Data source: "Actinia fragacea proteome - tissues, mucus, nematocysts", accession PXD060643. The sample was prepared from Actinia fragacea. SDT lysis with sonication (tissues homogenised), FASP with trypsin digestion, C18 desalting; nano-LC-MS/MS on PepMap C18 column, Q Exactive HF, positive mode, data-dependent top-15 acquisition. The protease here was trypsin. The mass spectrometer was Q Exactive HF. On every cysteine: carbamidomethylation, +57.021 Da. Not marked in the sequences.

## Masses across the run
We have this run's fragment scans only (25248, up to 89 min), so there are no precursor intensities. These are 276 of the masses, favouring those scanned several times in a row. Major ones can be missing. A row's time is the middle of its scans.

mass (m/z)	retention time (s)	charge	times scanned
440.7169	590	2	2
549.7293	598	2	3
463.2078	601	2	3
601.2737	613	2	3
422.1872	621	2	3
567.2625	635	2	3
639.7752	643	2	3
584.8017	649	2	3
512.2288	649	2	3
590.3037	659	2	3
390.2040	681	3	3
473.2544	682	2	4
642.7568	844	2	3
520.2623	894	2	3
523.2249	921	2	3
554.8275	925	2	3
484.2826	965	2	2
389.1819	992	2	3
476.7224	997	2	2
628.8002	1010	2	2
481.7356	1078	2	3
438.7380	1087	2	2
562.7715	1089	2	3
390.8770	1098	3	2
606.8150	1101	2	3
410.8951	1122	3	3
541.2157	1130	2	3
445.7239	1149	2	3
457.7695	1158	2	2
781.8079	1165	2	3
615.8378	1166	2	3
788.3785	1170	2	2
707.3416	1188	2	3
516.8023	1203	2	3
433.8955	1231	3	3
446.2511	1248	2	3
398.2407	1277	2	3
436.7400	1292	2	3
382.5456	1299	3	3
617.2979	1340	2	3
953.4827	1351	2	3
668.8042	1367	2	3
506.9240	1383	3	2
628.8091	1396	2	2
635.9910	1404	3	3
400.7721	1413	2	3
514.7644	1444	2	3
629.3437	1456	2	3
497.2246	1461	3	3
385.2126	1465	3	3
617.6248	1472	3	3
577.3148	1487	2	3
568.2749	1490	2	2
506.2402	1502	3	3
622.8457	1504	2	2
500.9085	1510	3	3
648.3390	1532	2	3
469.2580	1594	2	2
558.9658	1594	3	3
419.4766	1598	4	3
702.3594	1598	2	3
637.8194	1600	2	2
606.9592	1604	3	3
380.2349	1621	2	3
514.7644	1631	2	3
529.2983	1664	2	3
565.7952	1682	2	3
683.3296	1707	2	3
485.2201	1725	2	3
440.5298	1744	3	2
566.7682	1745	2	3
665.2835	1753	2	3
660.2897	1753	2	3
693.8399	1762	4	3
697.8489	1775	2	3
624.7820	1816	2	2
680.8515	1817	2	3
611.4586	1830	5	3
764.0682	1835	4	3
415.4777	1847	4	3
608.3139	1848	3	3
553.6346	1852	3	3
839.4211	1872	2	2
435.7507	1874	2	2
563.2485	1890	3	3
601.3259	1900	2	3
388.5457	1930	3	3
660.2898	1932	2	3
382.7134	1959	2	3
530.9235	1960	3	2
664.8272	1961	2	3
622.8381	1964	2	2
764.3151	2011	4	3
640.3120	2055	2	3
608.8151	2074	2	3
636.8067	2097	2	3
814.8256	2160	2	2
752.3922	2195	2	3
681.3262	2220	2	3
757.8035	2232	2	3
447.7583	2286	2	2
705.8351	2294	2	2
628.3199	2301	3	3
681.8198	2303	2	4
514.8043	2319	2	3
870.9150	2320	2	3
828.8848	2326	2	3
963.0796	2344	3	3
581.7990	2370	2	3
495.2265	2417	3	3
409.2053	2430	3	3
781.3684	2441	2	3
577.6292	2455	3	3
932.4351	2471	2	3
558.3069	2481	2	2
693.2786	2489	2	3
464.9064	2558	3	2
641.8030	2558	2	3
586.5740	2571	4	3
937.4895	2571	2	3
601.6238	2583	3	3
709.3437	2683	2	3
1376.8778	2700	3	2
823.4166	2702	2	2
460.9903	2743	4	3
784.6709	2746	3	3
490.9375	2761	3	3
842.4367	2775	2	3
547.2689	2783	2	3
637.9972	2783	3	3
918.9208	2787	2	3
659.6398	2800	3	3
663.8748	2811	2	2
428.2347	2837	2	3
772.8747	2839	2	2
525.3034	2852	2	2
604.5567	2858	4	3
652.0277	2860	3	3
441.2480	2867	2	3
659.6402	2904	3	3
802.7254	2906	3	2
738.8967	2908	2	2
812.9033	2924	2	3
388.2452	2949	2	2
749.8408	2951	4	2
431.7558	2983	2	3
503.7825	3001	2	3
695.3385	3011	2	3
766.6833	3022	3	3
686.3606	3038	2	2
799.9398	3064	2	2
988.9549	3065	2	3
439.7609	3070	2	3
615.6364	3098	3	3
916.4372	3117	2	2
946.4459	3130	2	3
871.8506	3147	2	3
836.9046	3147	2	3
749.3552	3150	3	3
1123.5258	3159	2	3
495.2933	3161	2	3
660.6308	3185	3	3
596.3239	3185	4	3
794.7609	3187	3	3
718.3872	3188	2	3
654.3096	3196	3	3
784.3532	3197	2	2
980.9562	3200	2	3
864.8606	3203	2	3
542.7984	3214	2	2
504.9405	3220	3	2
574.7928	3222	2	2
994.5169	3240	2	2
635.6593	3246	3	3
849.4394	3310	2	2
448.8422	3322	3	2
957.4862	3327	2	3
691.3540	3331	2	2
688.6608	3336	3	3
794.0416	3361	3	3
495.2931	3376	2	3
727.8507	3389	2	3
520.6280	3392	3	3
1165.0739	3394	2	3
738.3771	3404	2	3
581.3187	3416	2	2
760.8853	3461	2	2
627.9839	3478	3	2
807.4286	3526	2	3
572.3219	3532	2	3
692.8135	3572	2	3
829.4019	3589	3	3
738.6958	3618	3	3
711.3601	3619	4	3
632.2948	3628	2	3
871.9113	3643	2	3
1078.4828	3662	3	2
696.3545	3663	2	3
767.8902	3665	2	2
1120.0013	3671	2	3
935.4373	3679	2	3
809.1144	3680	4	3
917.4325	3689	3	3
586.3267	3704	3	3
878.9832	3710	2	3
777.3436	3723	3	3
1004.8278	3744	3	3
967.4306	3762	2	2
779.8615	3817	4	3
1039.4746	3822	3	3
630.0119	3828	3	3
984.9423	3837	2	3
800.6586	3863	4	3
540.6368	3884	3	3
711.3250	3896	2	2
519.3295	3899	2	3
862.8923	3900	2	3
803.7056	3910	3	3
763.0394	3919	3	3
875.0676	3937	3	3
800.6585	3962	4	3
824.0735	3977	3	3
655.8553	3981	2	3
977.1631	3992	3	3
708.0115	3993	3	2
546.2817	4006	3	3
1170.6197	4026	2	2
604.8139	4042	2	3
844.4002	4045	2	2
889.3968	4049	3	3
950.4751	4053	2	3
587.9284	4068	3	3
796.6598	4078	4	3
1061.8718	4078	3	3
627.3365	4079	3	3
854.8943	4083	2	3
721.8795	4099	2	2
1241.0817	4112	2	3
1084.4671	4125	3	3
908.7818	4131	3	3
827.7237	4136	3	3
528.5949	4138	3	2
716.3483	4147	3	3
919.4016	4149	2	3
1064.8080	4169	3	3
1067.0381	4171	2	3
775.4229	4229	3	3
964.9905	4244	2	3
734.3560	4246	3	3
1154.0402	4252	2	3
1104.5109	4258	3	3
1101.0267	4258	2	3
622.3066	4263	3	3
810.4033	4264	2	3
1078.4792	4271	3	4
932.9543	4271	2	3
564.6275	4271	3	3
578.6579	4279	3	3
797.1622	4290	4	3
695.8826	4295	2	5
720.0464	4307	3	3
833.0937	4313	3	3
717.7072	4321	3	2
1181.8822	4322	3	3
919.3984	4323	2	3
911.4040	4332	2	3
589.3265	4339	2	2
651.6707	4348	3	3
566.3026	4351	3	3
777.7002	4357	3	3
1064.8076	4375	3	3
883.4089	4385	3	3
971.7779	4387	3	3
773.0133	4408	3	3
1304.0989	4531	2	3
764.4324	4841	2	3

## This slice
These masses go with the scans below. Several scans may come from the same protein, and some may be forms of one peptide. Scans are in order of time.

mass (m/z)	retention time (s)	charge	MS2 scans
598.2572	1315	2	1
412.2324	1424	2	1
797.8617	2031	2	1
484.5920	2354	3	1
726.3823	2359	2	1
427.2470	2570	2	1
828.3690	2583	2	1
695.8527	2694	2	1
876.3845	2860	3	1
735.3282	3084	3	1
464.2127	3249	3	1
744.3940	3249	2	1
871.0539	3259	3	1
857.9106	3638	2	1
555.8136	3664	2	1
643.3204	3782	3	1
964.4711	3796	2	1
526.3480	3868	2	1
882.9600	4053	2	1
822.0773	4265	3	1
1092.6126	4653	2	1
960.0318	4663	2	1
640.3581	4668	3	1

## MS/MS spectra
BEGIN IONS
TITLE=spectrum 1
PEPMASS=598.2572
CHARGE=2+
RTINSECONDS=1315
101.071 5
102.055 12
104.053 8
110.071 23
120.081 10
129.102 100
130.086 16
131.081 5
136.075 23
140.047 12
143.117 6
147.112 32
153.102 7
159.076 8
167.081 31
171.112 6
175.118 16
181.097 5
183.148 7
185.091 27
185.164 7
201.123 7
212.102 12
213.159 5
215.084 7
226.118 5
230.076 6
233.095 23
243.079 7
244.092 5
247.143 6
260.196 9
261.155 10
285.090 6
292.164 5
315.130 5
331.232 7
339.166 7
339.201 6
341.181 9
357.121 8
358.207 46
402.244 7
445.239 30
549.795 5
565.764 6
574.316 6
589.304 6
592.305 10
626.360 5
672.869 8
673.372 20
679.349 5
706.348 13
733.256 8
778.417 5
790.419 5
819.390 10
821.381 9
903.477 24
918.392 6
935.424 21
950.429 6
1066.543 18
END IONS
Candidate: ATECCNEAIK 80%
Protein: Tetratricopeptide repeat protein 28-like (LOC116287446, A0A6P8H3F8, Actinia tenebrosa), if the peptide is right
Peak labels: 102.055 (Imm-E); 129.102 (y1-18); 130.086 (y1-17); 147.112 (y1); 260.196 (y2); 331.232 (y3); 574.316 (y5)

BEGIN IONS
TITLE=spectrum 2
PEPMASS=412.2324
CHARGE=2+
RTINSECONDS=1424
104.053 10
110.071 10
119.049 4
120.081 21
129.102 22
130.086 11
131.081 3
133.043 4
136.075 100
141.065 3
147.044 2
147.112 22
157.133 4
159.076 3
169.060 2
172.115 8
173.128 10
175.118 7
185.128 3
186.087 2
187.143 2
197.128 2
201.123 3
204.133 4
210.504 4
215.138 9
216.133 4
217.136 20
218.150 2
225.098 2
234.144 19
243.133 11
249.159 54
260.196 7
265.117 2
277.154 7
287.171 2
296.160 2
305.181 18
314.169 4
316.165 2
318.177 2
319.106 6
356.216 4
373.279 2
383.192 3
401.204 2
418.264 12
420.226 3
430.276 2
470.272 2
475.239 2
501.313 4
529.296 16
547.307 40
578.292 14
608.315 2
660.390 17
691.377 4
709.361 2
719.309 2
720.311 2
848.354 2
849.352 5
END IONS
Candidate: IYEISAK 85% / YIEISAK 5%
The order of two neighbouring residues is in doubt.
Protein: Alkylglycerone-phosphate synthase (LOC116294965, A0A6P8I0W7, Actinia tenebrosa)
Peak labels, assuming the first: 129.102 (y1-18); 130.086 (y1-17); 131.081 (int SA-28); 136.075 (Imm-Y); 141.065 (int SA-18); 147.112 (y1); 159.076 (int SA); 201.123 (y2-17); 215.138 (int EI-28); 218.150 (y2); 243.133 (int EI); 249.159 (a2); 277.154 (b2); 287.171 (y3-18); 305.181 (y3); 401.204 (int EISA); 418.264 (y4); 529.296 (y5-18); 547.307 (y5)

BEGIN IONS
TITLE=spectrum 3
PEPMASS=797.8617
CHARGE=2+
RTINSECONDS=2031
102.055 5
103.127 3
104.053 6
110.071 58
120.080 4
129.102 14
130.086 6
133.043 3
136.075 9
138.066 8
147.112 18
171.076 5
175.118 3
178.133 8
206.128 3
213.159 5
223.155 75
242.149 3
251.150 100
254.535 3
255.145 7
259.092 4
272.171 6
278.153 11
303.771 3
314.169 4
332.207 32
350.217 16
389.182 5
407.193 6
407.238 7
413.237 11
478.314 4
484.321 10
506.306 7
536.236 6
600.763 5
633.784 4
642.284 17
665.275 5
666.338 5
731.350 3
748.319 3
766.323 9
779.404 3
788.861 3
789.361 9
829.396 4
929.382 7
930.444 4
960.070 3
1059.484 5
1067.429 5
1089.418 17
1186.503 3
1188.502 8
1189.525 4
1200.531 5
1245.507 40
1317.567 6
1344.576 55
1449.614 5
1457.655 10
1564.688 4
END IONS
Candidate: HLVGVCYTEEEMK 90%
Protein: Cytochrome c1, heme protein, mitochondrial (LOC116293115, A0A6P8HN16, Actinia tenebrosa)
Peak labels: 102.055 (Imm-E); 104.053 (Imm-M); 110.071 (Imm-H); 129.102 (y1-18); 130.086 (y1-17); 133.043 (Imm-C(cam)); 136.075 (Imm-Y); 147.112 (y1); 213.159 (int LV); 223.155 (a2); 251.150 (b2); 259.092 (int EE); 278.153 (y2); 332.207 (b3-18); 350.217 (b3); 389.182 (y3-18); 407.193 (y3); 407.238 (b4); 478.314 (a5); 506.306 (b5); 536.236 (y4); 665.275 (y5); 666.338 (b6); 748.319 (y6-18); 766.323 (y6); 788.861 (precursor-18^2); 829.396 (b7); 929.382 (y7); 930.444 (b8); 1059.484 (b9); 1089.418 (y8); 1245.507 (y10); 1317.567 (b11); 1344.576 (y11); 1457.655 (y12)

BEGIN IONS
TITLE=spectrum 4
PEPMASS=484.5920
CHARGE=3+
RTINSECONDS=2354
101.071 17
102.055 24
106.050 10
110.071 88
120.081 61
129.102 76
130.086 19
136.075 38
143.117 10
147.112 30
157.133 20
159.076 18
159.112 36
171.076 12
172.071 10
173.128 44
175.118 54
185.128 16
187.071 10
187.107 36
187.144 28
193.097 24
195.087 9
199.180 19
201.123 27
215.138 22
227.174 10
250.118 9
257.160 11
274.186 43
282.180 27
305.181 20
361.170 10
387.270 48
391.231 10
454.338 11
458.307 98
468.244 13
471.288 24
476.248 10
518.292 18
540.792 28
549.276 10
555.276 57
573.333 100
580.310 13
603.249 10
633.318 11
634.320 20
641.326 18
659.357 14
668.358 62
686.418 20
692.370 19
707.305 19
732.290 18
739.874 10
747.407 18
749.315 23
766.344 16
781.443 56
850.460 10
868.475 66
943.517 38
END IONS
Candidate: NGSIHGAELDALVR 99%
Protein: Calretinin-like isoform X1 (LOC116306418, A0A6P8IY05, Actinia tenebrosa)
Peak labels: 102.055 (Imm-E); 110.071 (Imm-H); 172.071 (b2); 175.118 (y1); 257.160 (y2-17); 274.186 (y2); 387.270 (y3); 458.307 (y4); 540.792 (y10^2); 573.333 (y5); 686.418 (y6); 749.315 (b8-17); 766.344 (b8); 943.517 (y9)

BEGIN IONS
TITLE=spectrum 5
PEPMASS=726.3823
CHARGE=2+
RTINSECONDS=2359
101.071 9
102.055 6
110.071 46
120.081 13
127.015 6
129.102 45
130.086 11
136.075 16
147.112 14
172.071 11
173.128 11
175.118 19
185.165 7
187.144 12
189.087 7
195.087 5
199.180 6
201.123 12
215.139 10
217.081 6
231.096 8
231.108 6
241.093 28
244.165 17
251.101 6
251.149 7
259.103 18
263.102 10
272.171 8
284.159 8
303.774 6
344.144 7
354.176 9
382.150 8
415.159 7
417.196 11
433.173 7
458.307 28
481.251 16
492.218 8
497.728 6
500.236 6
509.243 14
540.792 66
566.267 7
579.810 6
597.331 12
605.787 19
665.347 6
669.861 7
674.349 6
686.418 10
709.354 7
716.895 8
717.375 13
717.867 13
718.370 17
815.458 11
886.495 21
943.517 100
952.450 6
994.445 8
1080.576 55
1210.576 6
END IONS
Same neutral mass as scan 4, in a different charge state and at about the same time. Shared peaks include scan 4's b2, y1, y4, y6, y9 and y10^2.
Candidate: NGSIHGAELDALVR 99%
Protein: Calretinin-like isoform X1 (LOC116306418, A0A6P8IY05, Actinia tenebrosa)
Peak labels: 102.055 (Imm-E); 110.071 (Imm-H); 172.071 (b2); 173.128 (int SI-28); 175.118 (y1); 195.087 (int HG); 201.123 (int SI); 231.108 (a3); 241.093 (b3-18); 251.149 (int IH); 259.103 (b3); 354.176 (b4-18); 458.307 (y4); 481.251 (a5); 492.218 (b5-17); 497.728 (b10^2); 509.243 (b5); 540.792 (y10^2); 566.267 (b6); 597.331 (y11^2); 686.418 (y6); 717.375 (precursor-18^2); 717.867 (precursor-17^2); 718.370 (precursor-17^2+i); 815.458 (y7); 886.495 (y8); 943.517 (y9); 1080.576 (y10)

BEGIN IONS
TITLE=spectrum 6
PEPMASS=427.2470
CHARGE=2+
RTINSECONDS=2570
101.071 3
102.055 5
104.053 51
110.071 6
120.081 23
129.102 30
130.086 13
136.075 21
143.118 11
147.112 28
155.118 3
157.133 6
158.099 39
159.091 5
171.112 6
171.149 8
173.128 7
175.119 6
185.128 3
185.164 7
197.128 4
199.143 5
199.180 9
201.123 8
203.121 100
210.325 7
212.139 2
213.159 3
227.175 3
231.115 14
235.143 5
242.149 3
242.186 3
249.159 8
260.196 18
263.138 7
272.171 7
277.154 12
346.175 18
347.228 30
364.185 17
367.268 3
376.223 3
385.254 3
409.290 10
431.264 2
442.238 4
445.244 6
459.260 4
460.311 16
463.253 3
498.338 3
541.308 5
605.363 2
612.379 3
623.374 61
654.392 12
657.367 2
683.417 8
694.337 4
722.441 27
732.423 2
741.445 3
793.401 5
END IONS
Candidate: MVYLSIK 99%
Protein: Coatomer subunit gamma (LOC116298365, A0A6P8I446, Actinia tenebrosa)
Peak labels: 104.053 (Imm-M); 129.102 (y1-18); 130.086 (y1-17); 136.075 (Imm-Y); 147.112 (y1); 173.128 (int LS-28); 201.123 (int LS); 203.121 (a2); 231.115 (b2); 235.143 (int VY-28); 242.186 (y2-18); 249.159 (int YL-28); 260.196 (y2); 263.138 (int VY); 277.154 (int YL); 346.175 (int YLS-18); 347.228 (y3); 364.185 (int YLS); 376.223 (int VYL); 460.311 (y4); 463.253 (int VYLS); 605.363 (y5-18); 623.374 (y5); 722.441 (y6)

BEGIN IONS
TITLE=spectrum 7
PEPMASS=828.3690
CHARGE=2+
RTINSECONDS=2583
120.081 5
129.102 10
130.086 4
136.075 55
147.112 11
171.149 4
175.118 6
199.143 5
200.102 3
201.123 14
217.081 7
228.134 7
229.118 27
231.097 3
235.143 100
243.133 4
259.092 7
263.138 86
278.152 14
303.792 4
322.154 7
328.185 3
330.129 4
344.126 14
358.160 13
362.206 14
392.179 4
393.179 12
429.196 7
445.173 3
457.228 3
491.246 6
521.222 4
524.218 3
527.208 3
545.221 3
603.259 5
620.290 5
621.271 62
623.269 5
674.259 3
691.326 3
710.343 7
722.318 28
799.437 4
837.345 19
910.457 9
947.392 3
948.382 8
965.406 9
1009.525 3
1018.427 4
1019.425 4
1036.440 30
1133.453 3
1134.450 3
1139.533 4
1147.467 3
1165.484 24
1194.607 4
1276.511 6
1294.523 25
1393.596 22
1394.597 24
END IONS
Candidate: YVVEEAQDTPMDMK 99%
Protein: NADH-ubiquinone oxidoreductase subunit 8-like (LOC116290328, A0A6P8HC32, Actinia tenebrosa)
Peak labels: 129.102 (y1-18); 130.086 (y1-17); 136.075 (Imm-Y); 147.112 (y1); 171.149 (int VV-28); 199.143 (int VV); 200.102 (int AQ); 201.123 (int VE-28); 217.081 (int DT); 229.118 (int VE); 231.097 (int EE-28); 235.143 (a2); 259.092 (int EE); 263.138 (b2); 278.152 (y2); 328.185 (int VVE); 330.129 (int EEA); 344.126 (int PMD); 358.160 (int VEE); 362.206 (b3); 393.179 (y3); 429.196 (int VEEA); 445.173 (int DTPM); 457.228 (int VVEE); 491.246 (b4); 524.218 (y4); 603.259 (y5-18); 620.290 (b5); 621.271 (y5); 691.326 (b6); 722.318 (y6); 837.345 (y7); 947.392 (y8-18); 948.382 (y8-17); 965.406 (y8); 1018.427 (b9-17); 1019.425 (b9-17+i); 1036.440 (y9); 1147.467 (y10-18); 1165.484 (y10); 1276.511 (y11-18); 1294.523 (y11); 1393.596 (y12); 1394.597 (y12+i)

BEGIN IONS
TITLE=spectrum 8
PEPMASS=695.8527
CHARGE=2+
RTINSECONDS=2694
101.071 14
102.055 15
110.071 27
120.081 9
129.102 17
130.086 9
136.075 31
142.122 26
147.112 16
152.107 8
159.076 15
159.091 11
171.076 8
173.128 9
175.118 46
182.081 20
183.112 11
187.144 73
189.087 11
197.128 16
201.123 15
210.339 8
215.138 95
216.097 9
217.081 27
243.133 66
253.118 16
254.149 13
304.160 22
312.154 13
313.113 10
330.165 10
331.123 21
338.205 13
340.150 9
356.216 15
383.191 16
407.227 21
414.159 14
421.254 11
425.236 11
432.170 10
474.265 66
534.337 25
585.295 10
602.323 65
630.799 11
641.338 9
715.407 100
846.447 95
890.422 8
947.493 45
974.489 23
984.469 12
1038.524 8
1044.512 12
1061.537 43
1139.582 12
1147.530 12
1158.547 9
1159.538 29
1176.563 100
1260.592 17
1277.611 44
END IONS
Candidate: ITDNTMLQGIER 99%
Protein: Coatomer subunit gamma (LOC116298365, A0A6P8I446, Actinia tenebrosa)
Peak labels: 101.071 (Imm-Q); 102.055 (Imm-E); 175.118 (y1); 187.144 (a2); 189.087 (int TD-28); 197.128 (b2-18); 215.138 (b2); 216.097 (int NT); 217.081 (int TD); 243.133 (int IE); 304.160 (y2); 312.154 (b3-18); 313.113 (int TDN-18); 330.165 (b3); 331.123 (int TDN); 432.170 (int TDNT); 474.265 (y4); 585.295 (y5-17); 602.323 (y5); 630.799 (y11-17^2); 715.407 (y6); 846.447 (y7); 947.493 (y8); 1044.512 (y9-17); 1061.537 (y9); 1158.547 (y10-18); 1159.538 (y10-17); 1176.563 (y10); 1260.592 (y11-17); 1277.611 (y11)

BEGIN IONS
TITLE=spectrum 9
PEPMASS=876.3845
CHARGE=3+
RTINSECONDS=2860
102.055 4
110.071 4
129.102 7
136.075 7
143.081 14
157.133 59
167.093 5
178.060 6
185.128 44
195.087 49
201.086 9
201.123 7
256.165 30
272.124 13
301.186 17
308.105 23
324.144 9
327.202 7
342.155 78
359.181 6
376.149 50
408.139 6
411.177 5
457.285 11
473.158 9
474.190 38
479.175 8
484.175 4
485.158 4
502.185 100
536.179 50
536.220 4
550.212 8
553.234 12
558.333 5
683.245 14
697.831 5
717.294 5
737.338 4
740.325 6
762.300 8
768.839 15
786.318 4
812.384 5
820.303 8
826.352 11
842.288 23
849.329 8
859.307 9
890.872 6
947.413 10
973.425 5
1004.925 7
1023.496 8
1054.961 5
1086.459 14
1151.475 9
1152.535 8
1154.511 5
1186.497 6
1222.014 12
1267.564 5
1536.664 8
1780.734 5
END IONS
Candidate: AIAAEYDIEDGPDDEGNM(ox)FTRPGK 90%
Protein: Cytochrome c1, heme protein, mitochondrial (LOC116293115, A0A6P8HN16, Actinia tenebrosa)
Peak labels: 102.055 (Imm-E); 129.102 (y1-18); 136.075 (Imm-Y); 157.133 (a2); 185.128 (b2); 256.165 (b3); 272.124 (int AAE); 301.186 (y3); 327.202 (b4); 408.139 (int EYD); 457.285 (y4); 479.175 (int AEYD); 558.333 (y5); 740.325 (y13^2); 768.839 (y14^2); 826.352 (y15^2); 890.872 (y16^2); 947.413 (y17^2); 1004.925 (y18^2); 1023.496 (y9); 1086.459 (y19^2); 1152.535 (y10); 1186.497 (y21^2); 1222.014 (y22^2); 1267.564 (y11); 1536.664 (y14); 1780.734 (y16)

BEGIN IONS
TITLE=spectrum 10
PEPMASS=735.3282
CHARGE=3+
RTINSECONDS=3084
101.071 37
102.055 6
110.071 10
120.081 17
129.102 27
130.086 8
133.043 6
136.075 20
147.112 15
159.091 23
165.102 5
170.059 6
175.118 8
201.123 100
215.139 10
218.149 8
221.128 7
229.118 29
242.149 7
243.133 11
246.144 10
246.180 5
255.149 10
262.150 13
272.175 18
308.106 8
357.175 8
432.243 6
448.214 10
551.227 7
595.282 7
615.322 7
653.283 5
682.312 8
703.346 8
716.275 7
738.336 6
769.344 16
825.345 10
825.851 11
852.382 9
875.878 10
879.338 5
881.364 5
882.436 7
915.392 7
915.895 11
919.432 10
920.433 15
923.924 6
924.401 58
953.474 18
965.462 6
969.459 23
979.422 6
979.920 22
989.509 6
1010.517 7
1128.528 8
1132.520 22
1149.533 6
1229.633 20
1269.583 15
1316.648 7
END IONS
Candidate: DIQPTCGYHYSLSSFGESR 99%
Protein: Protein SSUH2 homolog (LOC116297875, A0A6P8IA43, Actinia tenebrosa)
Peak labels: 101.071 (Imm-Q); 102.055 (Imm-E); 110.071 (Imm-H); 120.081 (Imm-F); 133.043 (Imm-C(cam)); 136.075 (Imm-Y); 175.118 (y1); 201.123 (a2); 229.118 (b2); 242.149 (int IQ); 262.150 (y2); 357.175 (b3); 448.214 (y4); 595.282 (y5); 682.312 (y6); 716.275 (int PTCGYH); 769.344 (y7); 825.345 (y14^2); 825.851 (y14^2+i); 875.878 (y15^2); 882.436 (y8); 915.392 (y16-18^2); 915.895 (y16-17^2); 924.401 (y16^2); 969.459 (y9); 979.422 (y17-18^2); 979.920 (y17-17^2); 1132.520 (y10); 1269.583 (y11)

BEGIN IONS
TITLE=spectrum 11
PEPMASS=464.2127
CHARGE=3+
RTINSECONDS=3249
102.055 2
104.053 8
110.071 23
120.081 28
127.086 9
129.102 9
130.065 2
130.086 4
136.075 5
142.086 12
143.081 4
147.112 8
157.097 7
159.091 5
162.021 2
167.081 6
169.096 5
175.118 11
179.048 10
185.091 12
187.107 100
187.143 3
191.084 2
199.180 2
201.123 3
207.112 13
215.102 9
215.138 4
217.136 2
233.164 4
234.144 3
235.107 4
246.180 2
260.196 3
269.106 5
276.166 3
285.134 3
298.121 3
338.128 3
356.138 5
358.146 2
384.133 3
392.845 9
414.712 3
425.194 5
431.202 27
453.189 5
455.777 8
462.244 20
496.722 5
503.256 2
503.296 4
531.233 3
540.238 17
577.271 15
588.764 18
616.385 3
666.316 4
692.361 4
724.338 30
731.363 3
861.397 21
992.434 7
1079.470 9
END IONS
Candidate: DVPSMHFDWTR 99%
Protein: Polyhomeotic-like protein 2 (LOC116299855, A0A6P8IEM9, Actinia tenebrosa)
Peak labels: 104.053 (Imm-M); 110.071 (Imm-H); 120.081 (Imm-F); 157.097 (int PS-28); 159.091 (Imm-W); 167.081 (int PS-18); 175.118 (y1); 185.091 (int PS); 187.107 (a2); 215.102 (b2); 269.106 (int MH); 276.166 (y2); 285.134 (int HF); 338.128 (int SMH-18); 356.138 (int SMH); 392.845 (y9^3); 431.202 (y6^2); 453.189 (int PSMH); 462.244 (y3); 496.722 (y7^2); 531.233 (y8-18^2); 540.238 (y8^2); 577.271 (y4); 588.764 (y9^2); 724.338 (y5); 861.397 (y6); 992.434 (y7); 1079.470 (y8)

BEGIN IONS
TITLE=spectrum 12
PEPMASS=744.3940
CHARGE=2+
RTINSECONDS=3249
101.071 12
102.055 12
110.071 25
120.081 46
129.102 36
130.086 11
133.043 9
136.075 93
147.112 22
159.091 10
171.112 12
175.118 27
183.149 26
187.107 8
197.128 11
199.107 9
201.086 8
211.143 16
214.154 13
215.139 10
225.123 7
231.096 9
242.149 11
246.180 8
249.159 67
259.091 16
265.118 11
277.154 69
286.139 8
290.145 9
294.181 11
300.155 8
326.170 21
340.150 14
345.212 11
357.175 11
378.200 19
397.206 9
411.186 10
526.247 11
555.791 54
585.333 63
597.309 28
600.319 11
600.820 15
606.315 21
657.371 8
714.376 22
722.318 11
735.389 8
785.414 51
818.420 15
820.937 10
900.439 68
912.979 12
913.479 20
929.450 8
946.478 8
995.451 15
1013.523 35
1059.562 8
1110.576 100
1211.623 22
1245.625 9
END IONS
Candidate: LYTPLDAEPVVDR 99%
Protein: Mannosyl-oligosaccharide glucosidase (LOC116301958, A0A6P8IJU3, Actinia tenebrosa)
Peak labels: 102.055 (Imm-E); 136.075 (Imm-Y); 171.112 (int TP-28); 175.118 (y1); 183.149 (int PL-28); 197.128 (int PV); 199.107 (int TP); 201.086 (int AE); 211.143 (int PL); 249.159 (a2); 265.118 (int YT); 277.154 (b2); 290.145 (y2); 300.155 (int LDA); 326.170 (int PLD); 378.200 (b3); 397.206 (int PLDA); 526.247 (int PLDAE); 555.791 (y10^2); 585.333 (y5); 597.309 (y11-18^2); 606.315 (y11^2); 714.376 (y6); 735.389 (precursor-18^2); 785.414 (y7); 900.439 (y8); 1013.523 (y9); 1110.576 (y10); 1211.623 (y11)

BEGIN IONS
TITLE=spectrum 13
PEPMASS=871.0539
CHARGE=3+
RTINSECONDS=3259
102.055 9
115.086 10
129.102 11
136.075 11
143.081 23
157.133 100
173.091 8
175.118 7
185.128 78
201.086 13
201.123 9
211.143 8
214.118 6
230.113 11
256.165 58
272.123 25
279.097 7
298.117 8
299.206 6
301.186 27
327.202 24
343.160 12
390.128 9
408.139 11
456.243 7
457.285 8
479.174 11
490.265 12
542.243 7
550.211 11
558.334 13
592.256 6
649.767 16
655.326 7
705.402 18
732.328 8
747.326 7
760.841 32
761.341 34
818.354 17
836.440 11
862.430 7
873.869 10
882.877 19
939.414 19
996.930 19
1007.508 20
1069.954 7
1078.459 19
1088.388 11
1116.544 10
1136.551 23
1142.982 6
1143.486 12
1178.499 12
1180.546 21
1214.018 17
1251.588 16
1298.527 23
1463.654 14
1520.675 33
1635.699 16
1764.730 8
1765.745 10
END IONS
Against scan 9, the neutral mass is about 15.99 Da lighter. The peaks in common include scan 9's b2, b3, b4, y3, y4 and y5. Shifted by that mass, divided by the ion's charge: scan 9's y9 to 1007.508, y10 to 1136.551, y13^2 to 732.328, y14 to 1520.675, y14^2 to 760.841.
Candidate: AIAAEYDIEDGPDDEGNMFTRPGK 90%
Protein: Cytochrome c1, heme protein, mitochondrial (LOC116293115, A0A6P8HN16, Actinia tenebrosa)
Peak labels: 102.055 (Imm-E); 115.086 (int AA-28); 129.102 (y1-18); 136.075 (Imm-Y); 143.081 (int AA); 157.133 (a2); 173.091 (int AE-28); 185.128 (b2); 201.086 (int AE); 256.165 (b3); 272.123 (int AAE); 279.097 (int YD); 299.206 (a4); 301.186 (y3); 327.202 (b4); 390.128 (int EYD-18); 408.139 (int EYD); 456.243 (b5); 457.285 (y4); 479.174 (int AEYD); 558.334 (y5); 705.402 (y6); 732.328 (y13^2); 760.841 (y14^2); 761.341 (y14^2+i); 818.354 (y15^2); 836.440 (y7); 873.869 (y16-18^2); 882.877 (y16^2); 939.414 (y17^2); 996.930 (y18^2); 1007.508 (y9); 1069.954 (y19-17^2); 1078.459 (y19^2); 1136.551 (y10); 1142.982 (y20^2); 1143.486 (y20^2+i); 1178.499 (y21^2); 1214.018 (y22^2); 1463.654 (y13); 1520.675 (y14); 1635.699 (y15); 1764.730 (y16); 1765.745 (y16+i)

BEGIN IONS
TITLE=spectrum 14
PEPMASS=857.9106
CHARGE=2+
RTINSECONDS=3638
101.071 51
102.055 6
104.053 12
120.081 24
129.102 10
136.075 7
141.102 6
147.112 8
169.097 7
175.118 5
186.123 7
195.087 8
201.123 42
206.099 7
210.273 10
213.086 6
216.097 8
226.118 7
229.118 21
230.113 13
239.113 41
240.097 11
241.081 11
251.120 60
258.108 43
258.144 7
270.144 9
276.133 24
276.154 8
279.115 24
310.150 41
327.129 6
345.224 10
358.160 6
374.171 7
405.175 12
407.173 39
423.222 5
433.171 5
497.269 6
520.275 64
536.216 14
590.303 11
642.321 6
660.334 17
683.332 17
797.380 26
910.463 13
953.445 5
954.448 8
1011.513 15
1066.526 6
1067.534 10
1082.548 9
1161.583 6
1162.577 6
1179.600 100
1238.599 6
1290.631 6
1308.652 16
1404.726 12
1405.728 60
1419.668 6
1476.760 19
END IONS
Candidate: MFQEPATINYPFEK 99%
Protein: NADH-ubiquinone oxidoreductase subunit 8-like (LOC116290328, A0A6P8HC32, Actinia tenebrosa)
Peak labels: 101.071 (Imm-Q); 102.055 (Imm-E); 104.053 (Imm-M); 120.081 (Imm-F); 129.102 (y1-18); 136.075 (Imm-Y); 141.102 (int PA-28); 147.112 (y1); 169.097 (int PA); 230.113 (int QE-28); 240.097 (int QE-18); 251.120 (a2); 258.108 (int QE); 258.144 (y2-18); 270.144 (int PAT); 276.133 (int FQ); 276.154 (y2); 279.115 (b2); 374.171 (int PFE); 405.175 (int FQE); 407.173 (b3); 423.222 (y3); 497.269 (int PATIN); 520.275 (y4); 536.216 (b4); 590.303 (y10^2); 660.334 (int PATINY); 683.332 (y5); 797.380 (y6); 910.463 (y7); 1011.513 (y8); 1082.548 (y9); 1161.583 (y10-18); 1162.577 (y10-17); 1179.600 (y10); 1290.631 (y11-18); 1308.652 (y11); 1419.668 (y12-17)

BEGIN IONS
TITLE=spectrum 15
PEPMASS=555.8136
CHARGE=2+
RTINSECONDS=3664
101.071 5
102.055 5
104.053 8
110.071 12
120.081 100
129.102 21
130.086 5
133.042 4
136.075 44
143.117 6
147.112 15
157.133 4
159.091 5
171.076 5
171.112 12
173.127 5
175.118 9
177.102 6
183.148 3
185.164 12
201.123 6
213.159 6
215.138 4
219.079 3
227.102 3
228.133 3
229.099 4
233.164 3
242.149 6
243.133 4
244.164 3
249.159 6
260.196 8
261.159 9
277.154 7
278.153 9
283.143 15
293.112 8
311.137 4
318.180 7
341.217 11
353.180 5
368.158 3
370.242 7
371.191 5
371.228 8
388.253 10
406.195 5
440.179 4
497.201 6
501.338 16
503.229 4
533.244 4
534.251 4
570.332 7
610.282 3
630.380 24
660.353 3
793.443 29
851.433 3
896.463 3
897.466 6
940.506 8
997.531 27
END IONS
Candidate: LGFYEIQLK 99%
Protein: protein O-GlcNAcase (LOC116292862, A0A6P8HTY2, Actinia tenebrosa)
Peak labels: 101.071 (Imm-Q); 102.055 (Imm-E); 120.081 (Imm-F); 129.102 (y1-18); 130.086 (y1-17); 136.075 (Imm-Y); 143.117 (a2); 147.112 (y1); 171.112 (b2); 215.138 (int EI-28); 242.149 (int IQ); 243.133 (int EI); 260.196 (y2); 283.143 (int FY-28); 293.112 (int YE); 311.137 (int FY); 318.180 (b3); 353.180 (int EIQ-18); 368.158 (int GFY); 370.242 (y3-18); 371.191 (int EIQ); 371.228 (y3-17); 388.253 (y3); 406.195 (int YEI); 440.179 (int FYE); 497.201 (int GFYE); 501.338 (y4); 534.251 (int YEIQ); 610.282 (b5); 630.380 (y5); 793.443 (y6); 851.433 (b7); 940.506 (y7); 997.531 (y8)

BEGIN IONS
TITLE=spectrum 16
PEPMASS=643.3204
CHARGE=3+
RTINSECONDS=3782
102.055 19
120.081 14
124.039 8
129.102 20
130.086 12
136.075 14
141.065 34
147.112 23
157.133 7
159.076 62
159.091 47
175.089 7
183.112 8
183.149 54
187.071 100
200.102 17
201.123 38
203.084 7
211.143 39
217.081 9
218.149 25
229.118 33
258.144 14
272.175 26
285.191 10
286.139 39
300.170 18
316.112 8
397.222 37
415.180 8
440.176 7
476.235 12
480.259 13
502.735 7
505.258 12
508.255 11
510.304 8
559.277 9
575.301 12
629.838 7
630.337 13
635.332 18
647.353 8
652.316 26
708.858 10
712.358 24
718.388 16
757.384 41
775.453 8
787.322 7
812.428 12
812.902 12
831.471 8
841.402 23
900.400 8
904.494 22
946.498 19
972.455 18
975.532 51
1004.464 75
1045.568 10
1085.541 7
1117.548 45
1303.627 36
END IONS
Candidate: GEVEPLWIYEHVEEAK 99%
Protein: Polyhomeotic-like protein 2 (LOC116299855, A0A6P8IEM9, Actinia tenebrosa)
Peak labels: 102.055 (Imm-E); 129.102 (y1-18); 130.086 (y1-17); 136.075 (Imm-Y); 147.112 (y1); 159.076 (a2); 159.091 (Imm-W); 183.149 (int PL-28); 187.071 (b2); 201.123 (y2-17); 211.143 (int PL); 218.149 (y2); 229.118 (int EV); 258.144 (a3); 272.175 (int LW-28); 286.139 (b3); 300.170 (int LW); 397.222 (int PLW); 415.180 (b4); 476.235 (y4); 502.735 (y8^2); 510.304 (int PLWI); 559.277 (y9^2); 575.301 (y5); 652.316 (y10^2); 708.858 (y11^2); 712.358 (y6); 757.384 (y12^2); 812.902 (y13-18^2); 841.402 (y7); 1004.464 (y8); 1117.548 (y9); 1303.627 (y10)

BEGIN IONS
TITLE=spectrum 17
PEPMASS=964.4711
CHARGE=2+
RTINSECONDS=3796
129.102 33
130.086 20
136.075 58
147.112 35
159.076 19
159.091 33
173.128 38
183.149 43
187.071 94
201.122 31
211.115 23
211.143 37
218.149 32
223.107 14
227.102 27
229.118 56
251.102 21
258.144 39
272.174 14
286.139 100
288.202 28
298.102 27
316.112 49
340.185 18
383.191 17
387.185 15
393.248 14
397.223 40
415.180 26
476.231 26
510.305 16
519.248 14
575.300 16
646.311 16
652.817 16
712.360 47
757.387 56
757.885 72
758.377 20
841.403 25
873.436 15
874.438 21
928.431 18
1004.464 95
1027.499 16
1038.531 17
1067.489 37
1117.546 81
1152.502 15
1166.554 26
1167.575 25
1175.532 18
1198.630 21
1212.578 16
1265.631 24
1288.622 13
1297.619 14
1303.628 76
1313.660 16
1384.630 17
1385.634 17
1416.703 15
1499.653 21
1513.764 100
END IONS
Same neutral mass as scan 16, in a different charge state and at about the same time. Shared peaks include scan 16's y4, y5, y6, y7, y8, y9, y10 and y12^2.
Candidate: GEVEPLWIYEHVEEAK 99%
Protein: Polyhomeotic-like protein 2 (LOC116299855, A0A6P8IEM9, Actinia tenebrosa)
Peak labels: 129.102 (y1-18); 130.086 (y1-17); 136.075 (Imm-Y); 147.112 (y1); 159.076 (a2); 159.091 (Imm-W); 183.149 (int PL-28); 187.071 (b2); 201.122 (y2-17); 211.143 (int PL); 218.149 (y2); 227.102 (int EP); 229.118 (int EV); 258.144 (a3); 286.139 (b3); 340.185 (int EPL); 387.185 (a4); 397.223 (int PLW); 415.180 (b4); 476.231 (y4); 510.305 (int PLWI); 575.300 (y5); 712.360 (y6); 757.387 (y12^2); 757.885 (y12^2+i); 841.403 (y7); 1004.464 (y8); 1117.546 (y9); 1303.628 (y10); 1416.703 (y11); 1513.764 (y12)

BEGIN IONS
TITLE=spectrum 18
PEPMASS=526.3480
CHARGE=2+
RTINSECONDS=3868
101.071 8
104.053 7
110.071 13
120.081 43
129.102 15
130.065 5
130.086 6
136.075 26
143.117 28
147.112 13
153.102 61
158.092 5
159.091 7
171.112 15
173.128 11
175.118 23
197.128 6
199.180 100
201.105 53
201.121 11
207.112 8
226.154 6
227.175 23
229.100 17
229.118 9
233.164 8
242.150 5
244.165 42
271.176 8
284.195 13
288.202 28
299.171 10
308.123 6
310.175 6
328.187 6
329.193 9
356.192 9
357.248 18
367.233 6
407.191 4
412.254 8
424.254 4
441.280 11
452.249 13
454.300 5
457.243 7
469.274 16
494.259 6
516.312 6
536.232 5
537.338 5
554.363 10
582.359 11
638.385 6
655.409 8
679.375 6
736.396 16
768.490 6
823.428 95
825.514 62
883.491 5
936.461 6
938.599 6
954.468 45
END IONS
Candidate: LIGLQGILPK 99%
Protein: Mannosyl-oligosaccharide glucosidase (LOC116301958, A0A6P8IJU3, Actinia tenebrosa)
Peak labels: 101.071 (Imm-Q); 129.102 (y1-18); 130.086 (y1-17); 147.112 (y1); 199.180 (a2); 226.154 (y2-18); 227.175 (b2); 244.165 (y2); 284.195 (b3); 299.171 (int GLQ); 356.192 (int GLQG); 357.248 (y3); 412.254 (int IGLQ); 554.363 (a6); 582.359 (b6); 638.385 (y6-17); 655.409 (y6); 768.490 (y7); 825.514 (y8); 938.599 (y9)

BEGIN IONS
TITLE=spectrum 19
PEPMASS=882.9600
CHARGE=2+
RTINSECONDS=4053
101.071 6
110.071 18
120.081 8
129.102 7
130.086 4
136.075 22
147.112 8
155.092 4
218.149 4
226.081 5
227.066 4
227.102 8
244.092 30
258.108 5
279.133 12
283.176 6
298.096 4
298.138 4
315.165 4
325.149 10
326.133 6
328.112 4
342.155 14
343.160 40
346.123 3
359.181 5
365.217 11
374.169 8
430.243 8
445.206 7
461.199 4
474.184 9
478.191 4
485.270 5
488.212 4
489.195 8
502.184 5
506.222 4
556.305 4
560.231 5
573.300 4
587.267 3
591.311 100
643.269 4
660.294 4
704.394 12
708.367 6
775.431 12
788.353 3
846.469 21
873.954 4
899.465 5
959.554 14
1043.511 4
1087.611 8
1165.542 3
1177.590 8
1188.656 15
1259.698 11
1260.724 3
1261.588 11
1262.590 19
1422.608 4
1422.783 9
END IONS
Candidate: QDVYATQLAAIPEFAK 99%
Protein: Coatomer subunit gamma (LOC116298365, A0A6P8I446, Actinia tenebrosa)
Peak labels: 101.071 (a1); 120.081 (Imm-F); 129.102 (y1-18); 130.086 (y1-17); 136.075 (Imm-Y); 147.112 (y1); 218.149 (y2); 226.081 (b2-18); 227.066 (b2-17); 227.102 (int PE); 244.092 (b2); 315.165 (a3); 325.149 (b3-18); 326.133 (b3-17); 343.160 (b3); 365.217 (y3); 374.169 (int PEF); 445.206 (int PEFA); 488.212 (b4-18); 489.195 (b4-17); 506.222 (b4); 560.231 (b5-17); 573.300 (y5-18); 591.311 (y5); 660.294 (b6-18); 704.394 (y6); 775.431 (y7); 788.353 (b7-18); 846.469 (y8); 873.954 (precursor-18^2); 959.554 (y9); 1043.511 (b10-18); 1087.611 (y10); 1188.656 (y11); 1259.698 (y12)

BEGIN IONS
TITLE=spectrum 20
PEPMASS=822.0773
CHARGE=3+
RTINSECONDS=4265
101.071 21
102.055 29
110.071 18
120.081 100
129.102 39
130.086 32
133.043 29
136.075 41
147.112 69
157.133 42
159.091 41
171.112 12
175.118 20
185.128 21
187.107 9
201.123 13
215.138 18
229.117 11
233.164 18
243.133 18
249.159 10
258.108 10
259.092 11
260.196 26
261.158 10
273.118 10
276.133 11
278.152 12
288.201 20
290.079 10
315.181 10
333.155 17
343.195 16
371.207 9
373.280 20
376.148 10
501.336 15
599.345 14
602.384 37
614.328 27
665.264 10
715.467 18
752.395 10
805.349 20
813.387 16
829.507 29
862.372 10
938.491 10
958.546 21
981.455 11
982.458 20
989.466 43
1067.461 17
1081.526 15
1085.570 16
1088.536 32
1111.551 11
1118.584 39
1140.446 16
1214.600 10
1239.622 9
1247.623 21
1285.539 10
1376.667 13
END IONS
Candidate: ALWKDPYDVEECENLTQLIK 99%
Protein: protein O-GlcNAcase (LOC116292862, A0A6P8HTY2, Actinia tenebrosa)
Peak labels: 101.071 (Imm-Q); 102.055 (Imm-E); 129.102 (y1-18); 130.086 (y1-17); 133.043 (Imm-C(cam)); 136.075 (Imm-Y); 147.112 (y1); 157.133 (a2); 159.091 (Imm-W); 185.128 (b2); 201.123 (int VE-28); 215.138 (int LT); 229.117 (int VE); 259.092 (int EE); 260.196 (y2); 290.079 (int EC); 315.181 (int WK); 343.195 (int LTQ); 371.207 (b3); 373.280 (y3); 376.148 (int DPY); 501.336 (y4); 602.384 (y5); 614.328 (b5); 715.467 (y6); 829.507 (y7); 958.546 (y8); 989.466 (b8); 1088.536 (b9); 1118.584 (y9); 1247.623 (y10); 1376.667 (y11)

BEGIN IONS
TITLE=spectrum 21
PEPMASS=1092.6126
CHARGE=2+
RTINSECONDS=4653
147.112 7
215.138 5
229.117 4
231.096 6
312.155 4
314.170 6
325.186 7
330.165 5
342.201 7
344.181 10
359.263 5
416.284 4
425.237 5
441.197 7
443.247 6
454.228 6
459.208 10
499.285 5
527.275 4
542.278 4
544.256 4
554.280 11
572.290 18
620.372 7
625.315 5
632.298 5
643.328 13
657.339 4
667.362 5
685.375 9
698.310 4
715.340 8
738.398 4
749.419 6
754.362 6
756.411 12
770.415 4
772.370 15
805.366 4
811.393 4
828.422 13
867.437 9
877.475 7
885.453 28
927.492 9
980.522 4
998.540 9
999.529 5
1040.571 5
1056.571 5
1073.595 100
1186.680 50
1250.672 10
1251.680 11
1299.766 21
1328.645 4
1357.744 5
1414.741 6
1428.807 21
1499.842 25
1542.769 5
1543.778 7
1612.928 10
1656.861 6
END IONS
Candidate: LDITELAEILPVQENFLVK 99%
Protein: Calretinin-like isoform X1 (LOC116306418, A0A6P8IY05, Actinia tenebrosa)
Peak labels: 147.112 (y1); 215.138 (int IT); 229.117 (b2); 231.096 (int TE); 312.155 (int DIT-18); 314.170 (int ELA); 325.186 (int PVQ); 330.165 (int DIT); 342.201 (b3); 344.181 (int ITE); 359.263 (y3); 425.237 (b4-18); 443.247 (b4); 454.228 (int PVQE); 459.208 (int DITE); 554.280 (b5-18); 572.290 (b5); 620.372 (y5); 667.362 (b6-18); 685.375 (b6); 715.340 (int PVQENF); 738.398 (b7-18); 749.419 (y6); 756.411 (b7); 867.437 (b8-18); 877.475 (y7); 885.453 (b8); 980.522 (b9-18); 998.540 (b9); 1056.571 (y9-17); 1073.595 (y9); 1186.680 (y10); 1299.766 (y11); 1428.807 (y12); 1499.842 (y13); 1612.928 (y14)

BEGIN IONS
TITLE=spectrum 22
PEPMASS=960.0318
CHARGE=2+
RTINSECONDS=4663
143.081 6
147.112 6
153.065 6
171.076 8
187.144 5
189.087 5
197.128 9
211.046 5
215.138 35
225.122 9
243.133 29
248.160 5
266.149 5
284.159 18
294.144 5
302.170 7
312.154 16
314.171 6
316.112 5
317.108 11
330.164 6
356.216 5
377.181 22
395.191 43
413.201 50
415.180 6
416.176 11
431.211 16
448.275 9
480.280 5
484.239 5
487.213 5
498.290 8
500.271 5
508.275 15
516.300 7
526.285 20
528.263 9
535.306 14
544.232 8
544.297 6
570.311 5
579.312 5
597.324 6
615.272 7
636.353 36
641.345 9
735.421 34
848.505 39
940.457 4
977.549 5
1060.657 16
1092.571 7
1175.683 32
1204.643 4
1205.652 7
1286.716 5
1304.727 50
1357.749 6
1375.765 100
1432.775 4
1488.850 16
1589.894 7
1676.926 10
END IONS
Candidate: ELSTIAEDVIIVTSSLTK 99%
Protein: Coatomer subunit gamma (LOC116298365, A0A6P8I446, Actinia tenebrosa)
Peak labels: 147.112 (y1); 171.076 (int ST-18); 189.087 (int ST); 215.138 (a2); 225.122 (b2-18); 243.133 (b2); 248.160 (y2); 302.170 (a3); 312.154 (b3-18); 314.171 (int IAE); 316.112 (int AED); 330.164 (b3); 413.201 (b4-18); 415.180 (int AEDV); 431.211 (b4); 448.275 (y4); 516.300 (a5); 526.285 (b5-18); 535.306 (y5); 544.297 (b5); 597.324 (b6-18); 636.353 (y6); 735.421 (y7); 848.505 (y8); 940.457 (b9-18); 1060.657 (y10); 1175.683 (y11); 1286.716 (y12-18); 1304.727 (y12); 1357.749 (y13-18); 1375.765 (y13); 1488.850 (y14); 1589.894 (y15); 1676.926 (y16)

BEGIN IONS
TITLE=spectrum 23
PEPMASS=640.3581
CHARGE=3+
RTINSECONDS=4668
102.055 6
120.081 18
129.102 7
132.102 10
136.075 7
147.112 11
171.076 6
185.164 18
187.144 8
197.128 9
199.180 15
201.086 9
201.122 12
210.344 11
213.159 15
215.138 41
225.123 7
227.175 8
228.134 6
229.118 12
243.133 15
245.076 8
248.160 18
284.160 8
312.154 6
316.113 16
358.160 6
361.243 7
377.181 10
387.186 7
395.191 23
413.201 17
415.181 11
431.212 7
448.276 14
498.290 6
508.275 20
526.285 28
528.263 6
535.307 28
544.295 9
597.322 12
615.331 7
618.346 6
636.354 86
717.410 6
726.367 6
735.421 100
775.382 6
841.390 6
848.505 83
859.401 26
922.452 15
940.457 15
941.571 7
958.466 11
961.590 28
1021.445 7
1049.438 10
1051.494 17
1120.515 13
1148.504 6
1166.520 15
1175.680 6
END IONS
Same neutral mass as scan 22, in a different charge state and at about the same time. Shared peaks include that scan's y1, y2, y4, y5, y6, y7, y8 and y11.
Candidate: ELSTIAEDVIIVTSSLTK 99%
Protein: Coatomer subunit gamma (LOC116298365, A0A6P8I446, Actinia tenebrosa)
Peak labels: 102.055 (a1); 129.102 (y1-18); 147.112 (y1); 185.164 (int VI-28); 199.180 (int II-28); 201.086 (int AE); 201.122 (int LS); 213.159 (int VI); 215.138 (a2); 225.123 (b2-18); 227.175 (int II); 243.133 (b2); 245.076 (int ED); 248.160 (y2); 312.154 (b3-18); 316.113 (int AED); 361.243 (y3); 413.201 (b4-18); 415.181 (int AEDV); 431.212 (b4); 448.276 (y4); 526.285 (b5-18); 535.307 (y5); 544.295 (b5); 597.322 (b6-18); 615.331 (b6); 618.346 (y6-18); 636.354 (y6); 717.410 (y7-18); 726.367 (b7-18); 735.421 (y7); 841.390 (b8-18); 848.505 (y8); 859.401 (b8); 940.457 (b9-18); 958.466 (b9); 961.590 (y9); 1175.680 (y11)

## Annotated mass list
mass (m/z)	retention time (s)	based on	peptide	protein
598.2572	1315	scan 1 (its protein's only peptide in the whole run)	ATECCNEAIK (uncertain)	Tetratricopeptide repeat protein 28-like (A0A6P8H3F8), if the peptide is right (rests on one peptide)
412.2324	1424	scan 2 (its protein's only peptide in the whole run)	IYEISAK	Alkylglycerone-phosphate synthase (A0A6P8I0W7) (rests on one peptide)
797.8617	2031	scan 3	HLVGVCYTEEEMK	Cytochrome c1, heme protein, mitochondrial (A0A6P8HN16)
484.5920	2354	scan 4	NGSIHGAELDALVR	Calretinin-like isoform X1 (A0A6P8IY05)
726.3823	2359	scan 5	NGSIHGAELDALVR	Calretinin-like isoform X1 (A0A6P8IY05)
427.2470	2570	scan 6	MVYLSIK	Coatomer subunit gamma (A0A6P8I446)
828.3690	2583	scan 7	YVVEEAQDTPMDMK	NADH-ubiquinone oxidoreductase subunit 8-like (A0A6P8HC32)
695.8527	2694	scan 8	ITDNTMLQGIER	Coatomer subunit gamma (A0A6P8I446)
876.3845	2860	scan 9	AIAAEYDIEDGPDDEGNM(ox)FTRPGK	Cytochrome c1, heme protein, mitochondrial (A0A6P8HN16)
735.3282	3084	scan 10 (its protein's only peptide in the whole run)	DIQPTCGYHYSLSSFGESR	Protein SSUH2 homolog (A0A6P8IA43) (rests on one peptide)
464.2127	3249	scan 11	DVPSMHFDWTR	Polyhomeotic-like protein 2 (A0A6P8IEM9)
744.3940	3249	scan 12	LYTPLDAEPVVDR	Mannosyl-oligosaccharide glucosidase (A0A6P8IJU3)
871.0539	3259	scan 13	AIAAEYDIEDGPDDEGNMFTRPGK	Cytochrome c1, heme protein, mitochondrial (A0A6P8HN16)
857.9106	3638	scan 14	MFQEPATINYPFEK	NADH-ubiquinone oxidoreductase subunit 8-like (A0A6P8HC32)
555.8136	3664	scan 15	LGFYEIQLK	protein O-GlcNAcase (A0A6P8HTY2)
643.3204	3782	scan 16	GEVEPLWIYEHVEEAK	Polyhomeotic-like protein 2 (A0A6P8IEM9)
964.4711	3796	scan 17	GEVEPLWIYEHVEEAK	Polyhomeotic-like protein 2 (A0A6P8IEM9)
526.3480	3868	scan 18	LIGLQGILPK	Mannosyl-oligosaccharide glucosidase (A0A6P8IJU3)
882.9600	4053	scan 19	QDVYATQLAAIPEFAK	Coatomer subunit gamma (A0A6P8I446)
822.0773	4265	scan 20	ALWKDPYDVEECENLTQLIK	protein O-GlcNAcase (A0A6P8HTY2)
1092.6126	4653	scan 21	LDITELAEILPVQENFLVK	Calretinin-like isoform X1 (A0A6P8IY05)
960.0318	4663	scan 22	ELSTIAEDVIIVTSSLTK	Coatomer subunit gamma (A0A6P8I446)
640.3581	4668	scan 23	ELSTIAEDVIIVTSSLTK	Coatomer subunit gamma (A0A6P8I446)

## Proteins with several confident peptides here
- Scans 3, 9 and 13: 2 peptides of Cytochrome c1, heme protein, mitochondrial (LOC116293115, A0A6P8HN16, Actinia tenebrosa). These scans cover residues 115-151 of its 308 residues.
- Scans 4, 5 and 21: 2 peptides of Calretinin-like isoform X1 (LOC116306418, A0A6P8IY05, Actinia tenebrosa). These scans cover residues 119-137 and 262-275 of its 331 residues.
- Scans 6, 8, 19, 22 and 23: 4 peptides of Coatomer subunit gamma (LOC116298365, A0A6P8I446, Actinia tenebrosa). These scans cover residues 87-111, 131-142 and 617-632 of its 881 residues.
- Scans 7 and 14: 2 peptides of NADH-ubiquinone oxidoreductase subunit 8-like (LOC116290328, A0A6P8HC32, Actinia tenebrosa). These scans cover residues 35-48 and 74-87 of its 209 residues.
- Scans 11, 16 and 17: 2 peptides of Polyhomeotic-like protein 2 (LOC116299855, A0A6P8IEM9, Actinia tenebrosa). These scans cover residues 193-219 of its 291 residues.
- Scans 12 and 18: 2 peptides of Mannosyl-oligosaccharide glucosidase (LOC116301958, A0A6P8IJU3, Actinia tenebrosa). These scans cover residues 74-86 and 283-292 of its 814 residues.
- Scans 15 and 20: 2 peptides of protein O-GlcNAcase (LOC116292862, A0A6P8HTY2, Actinia tenebrosa). These scans cover residues 85-104 and 855-863 of its 877 residues.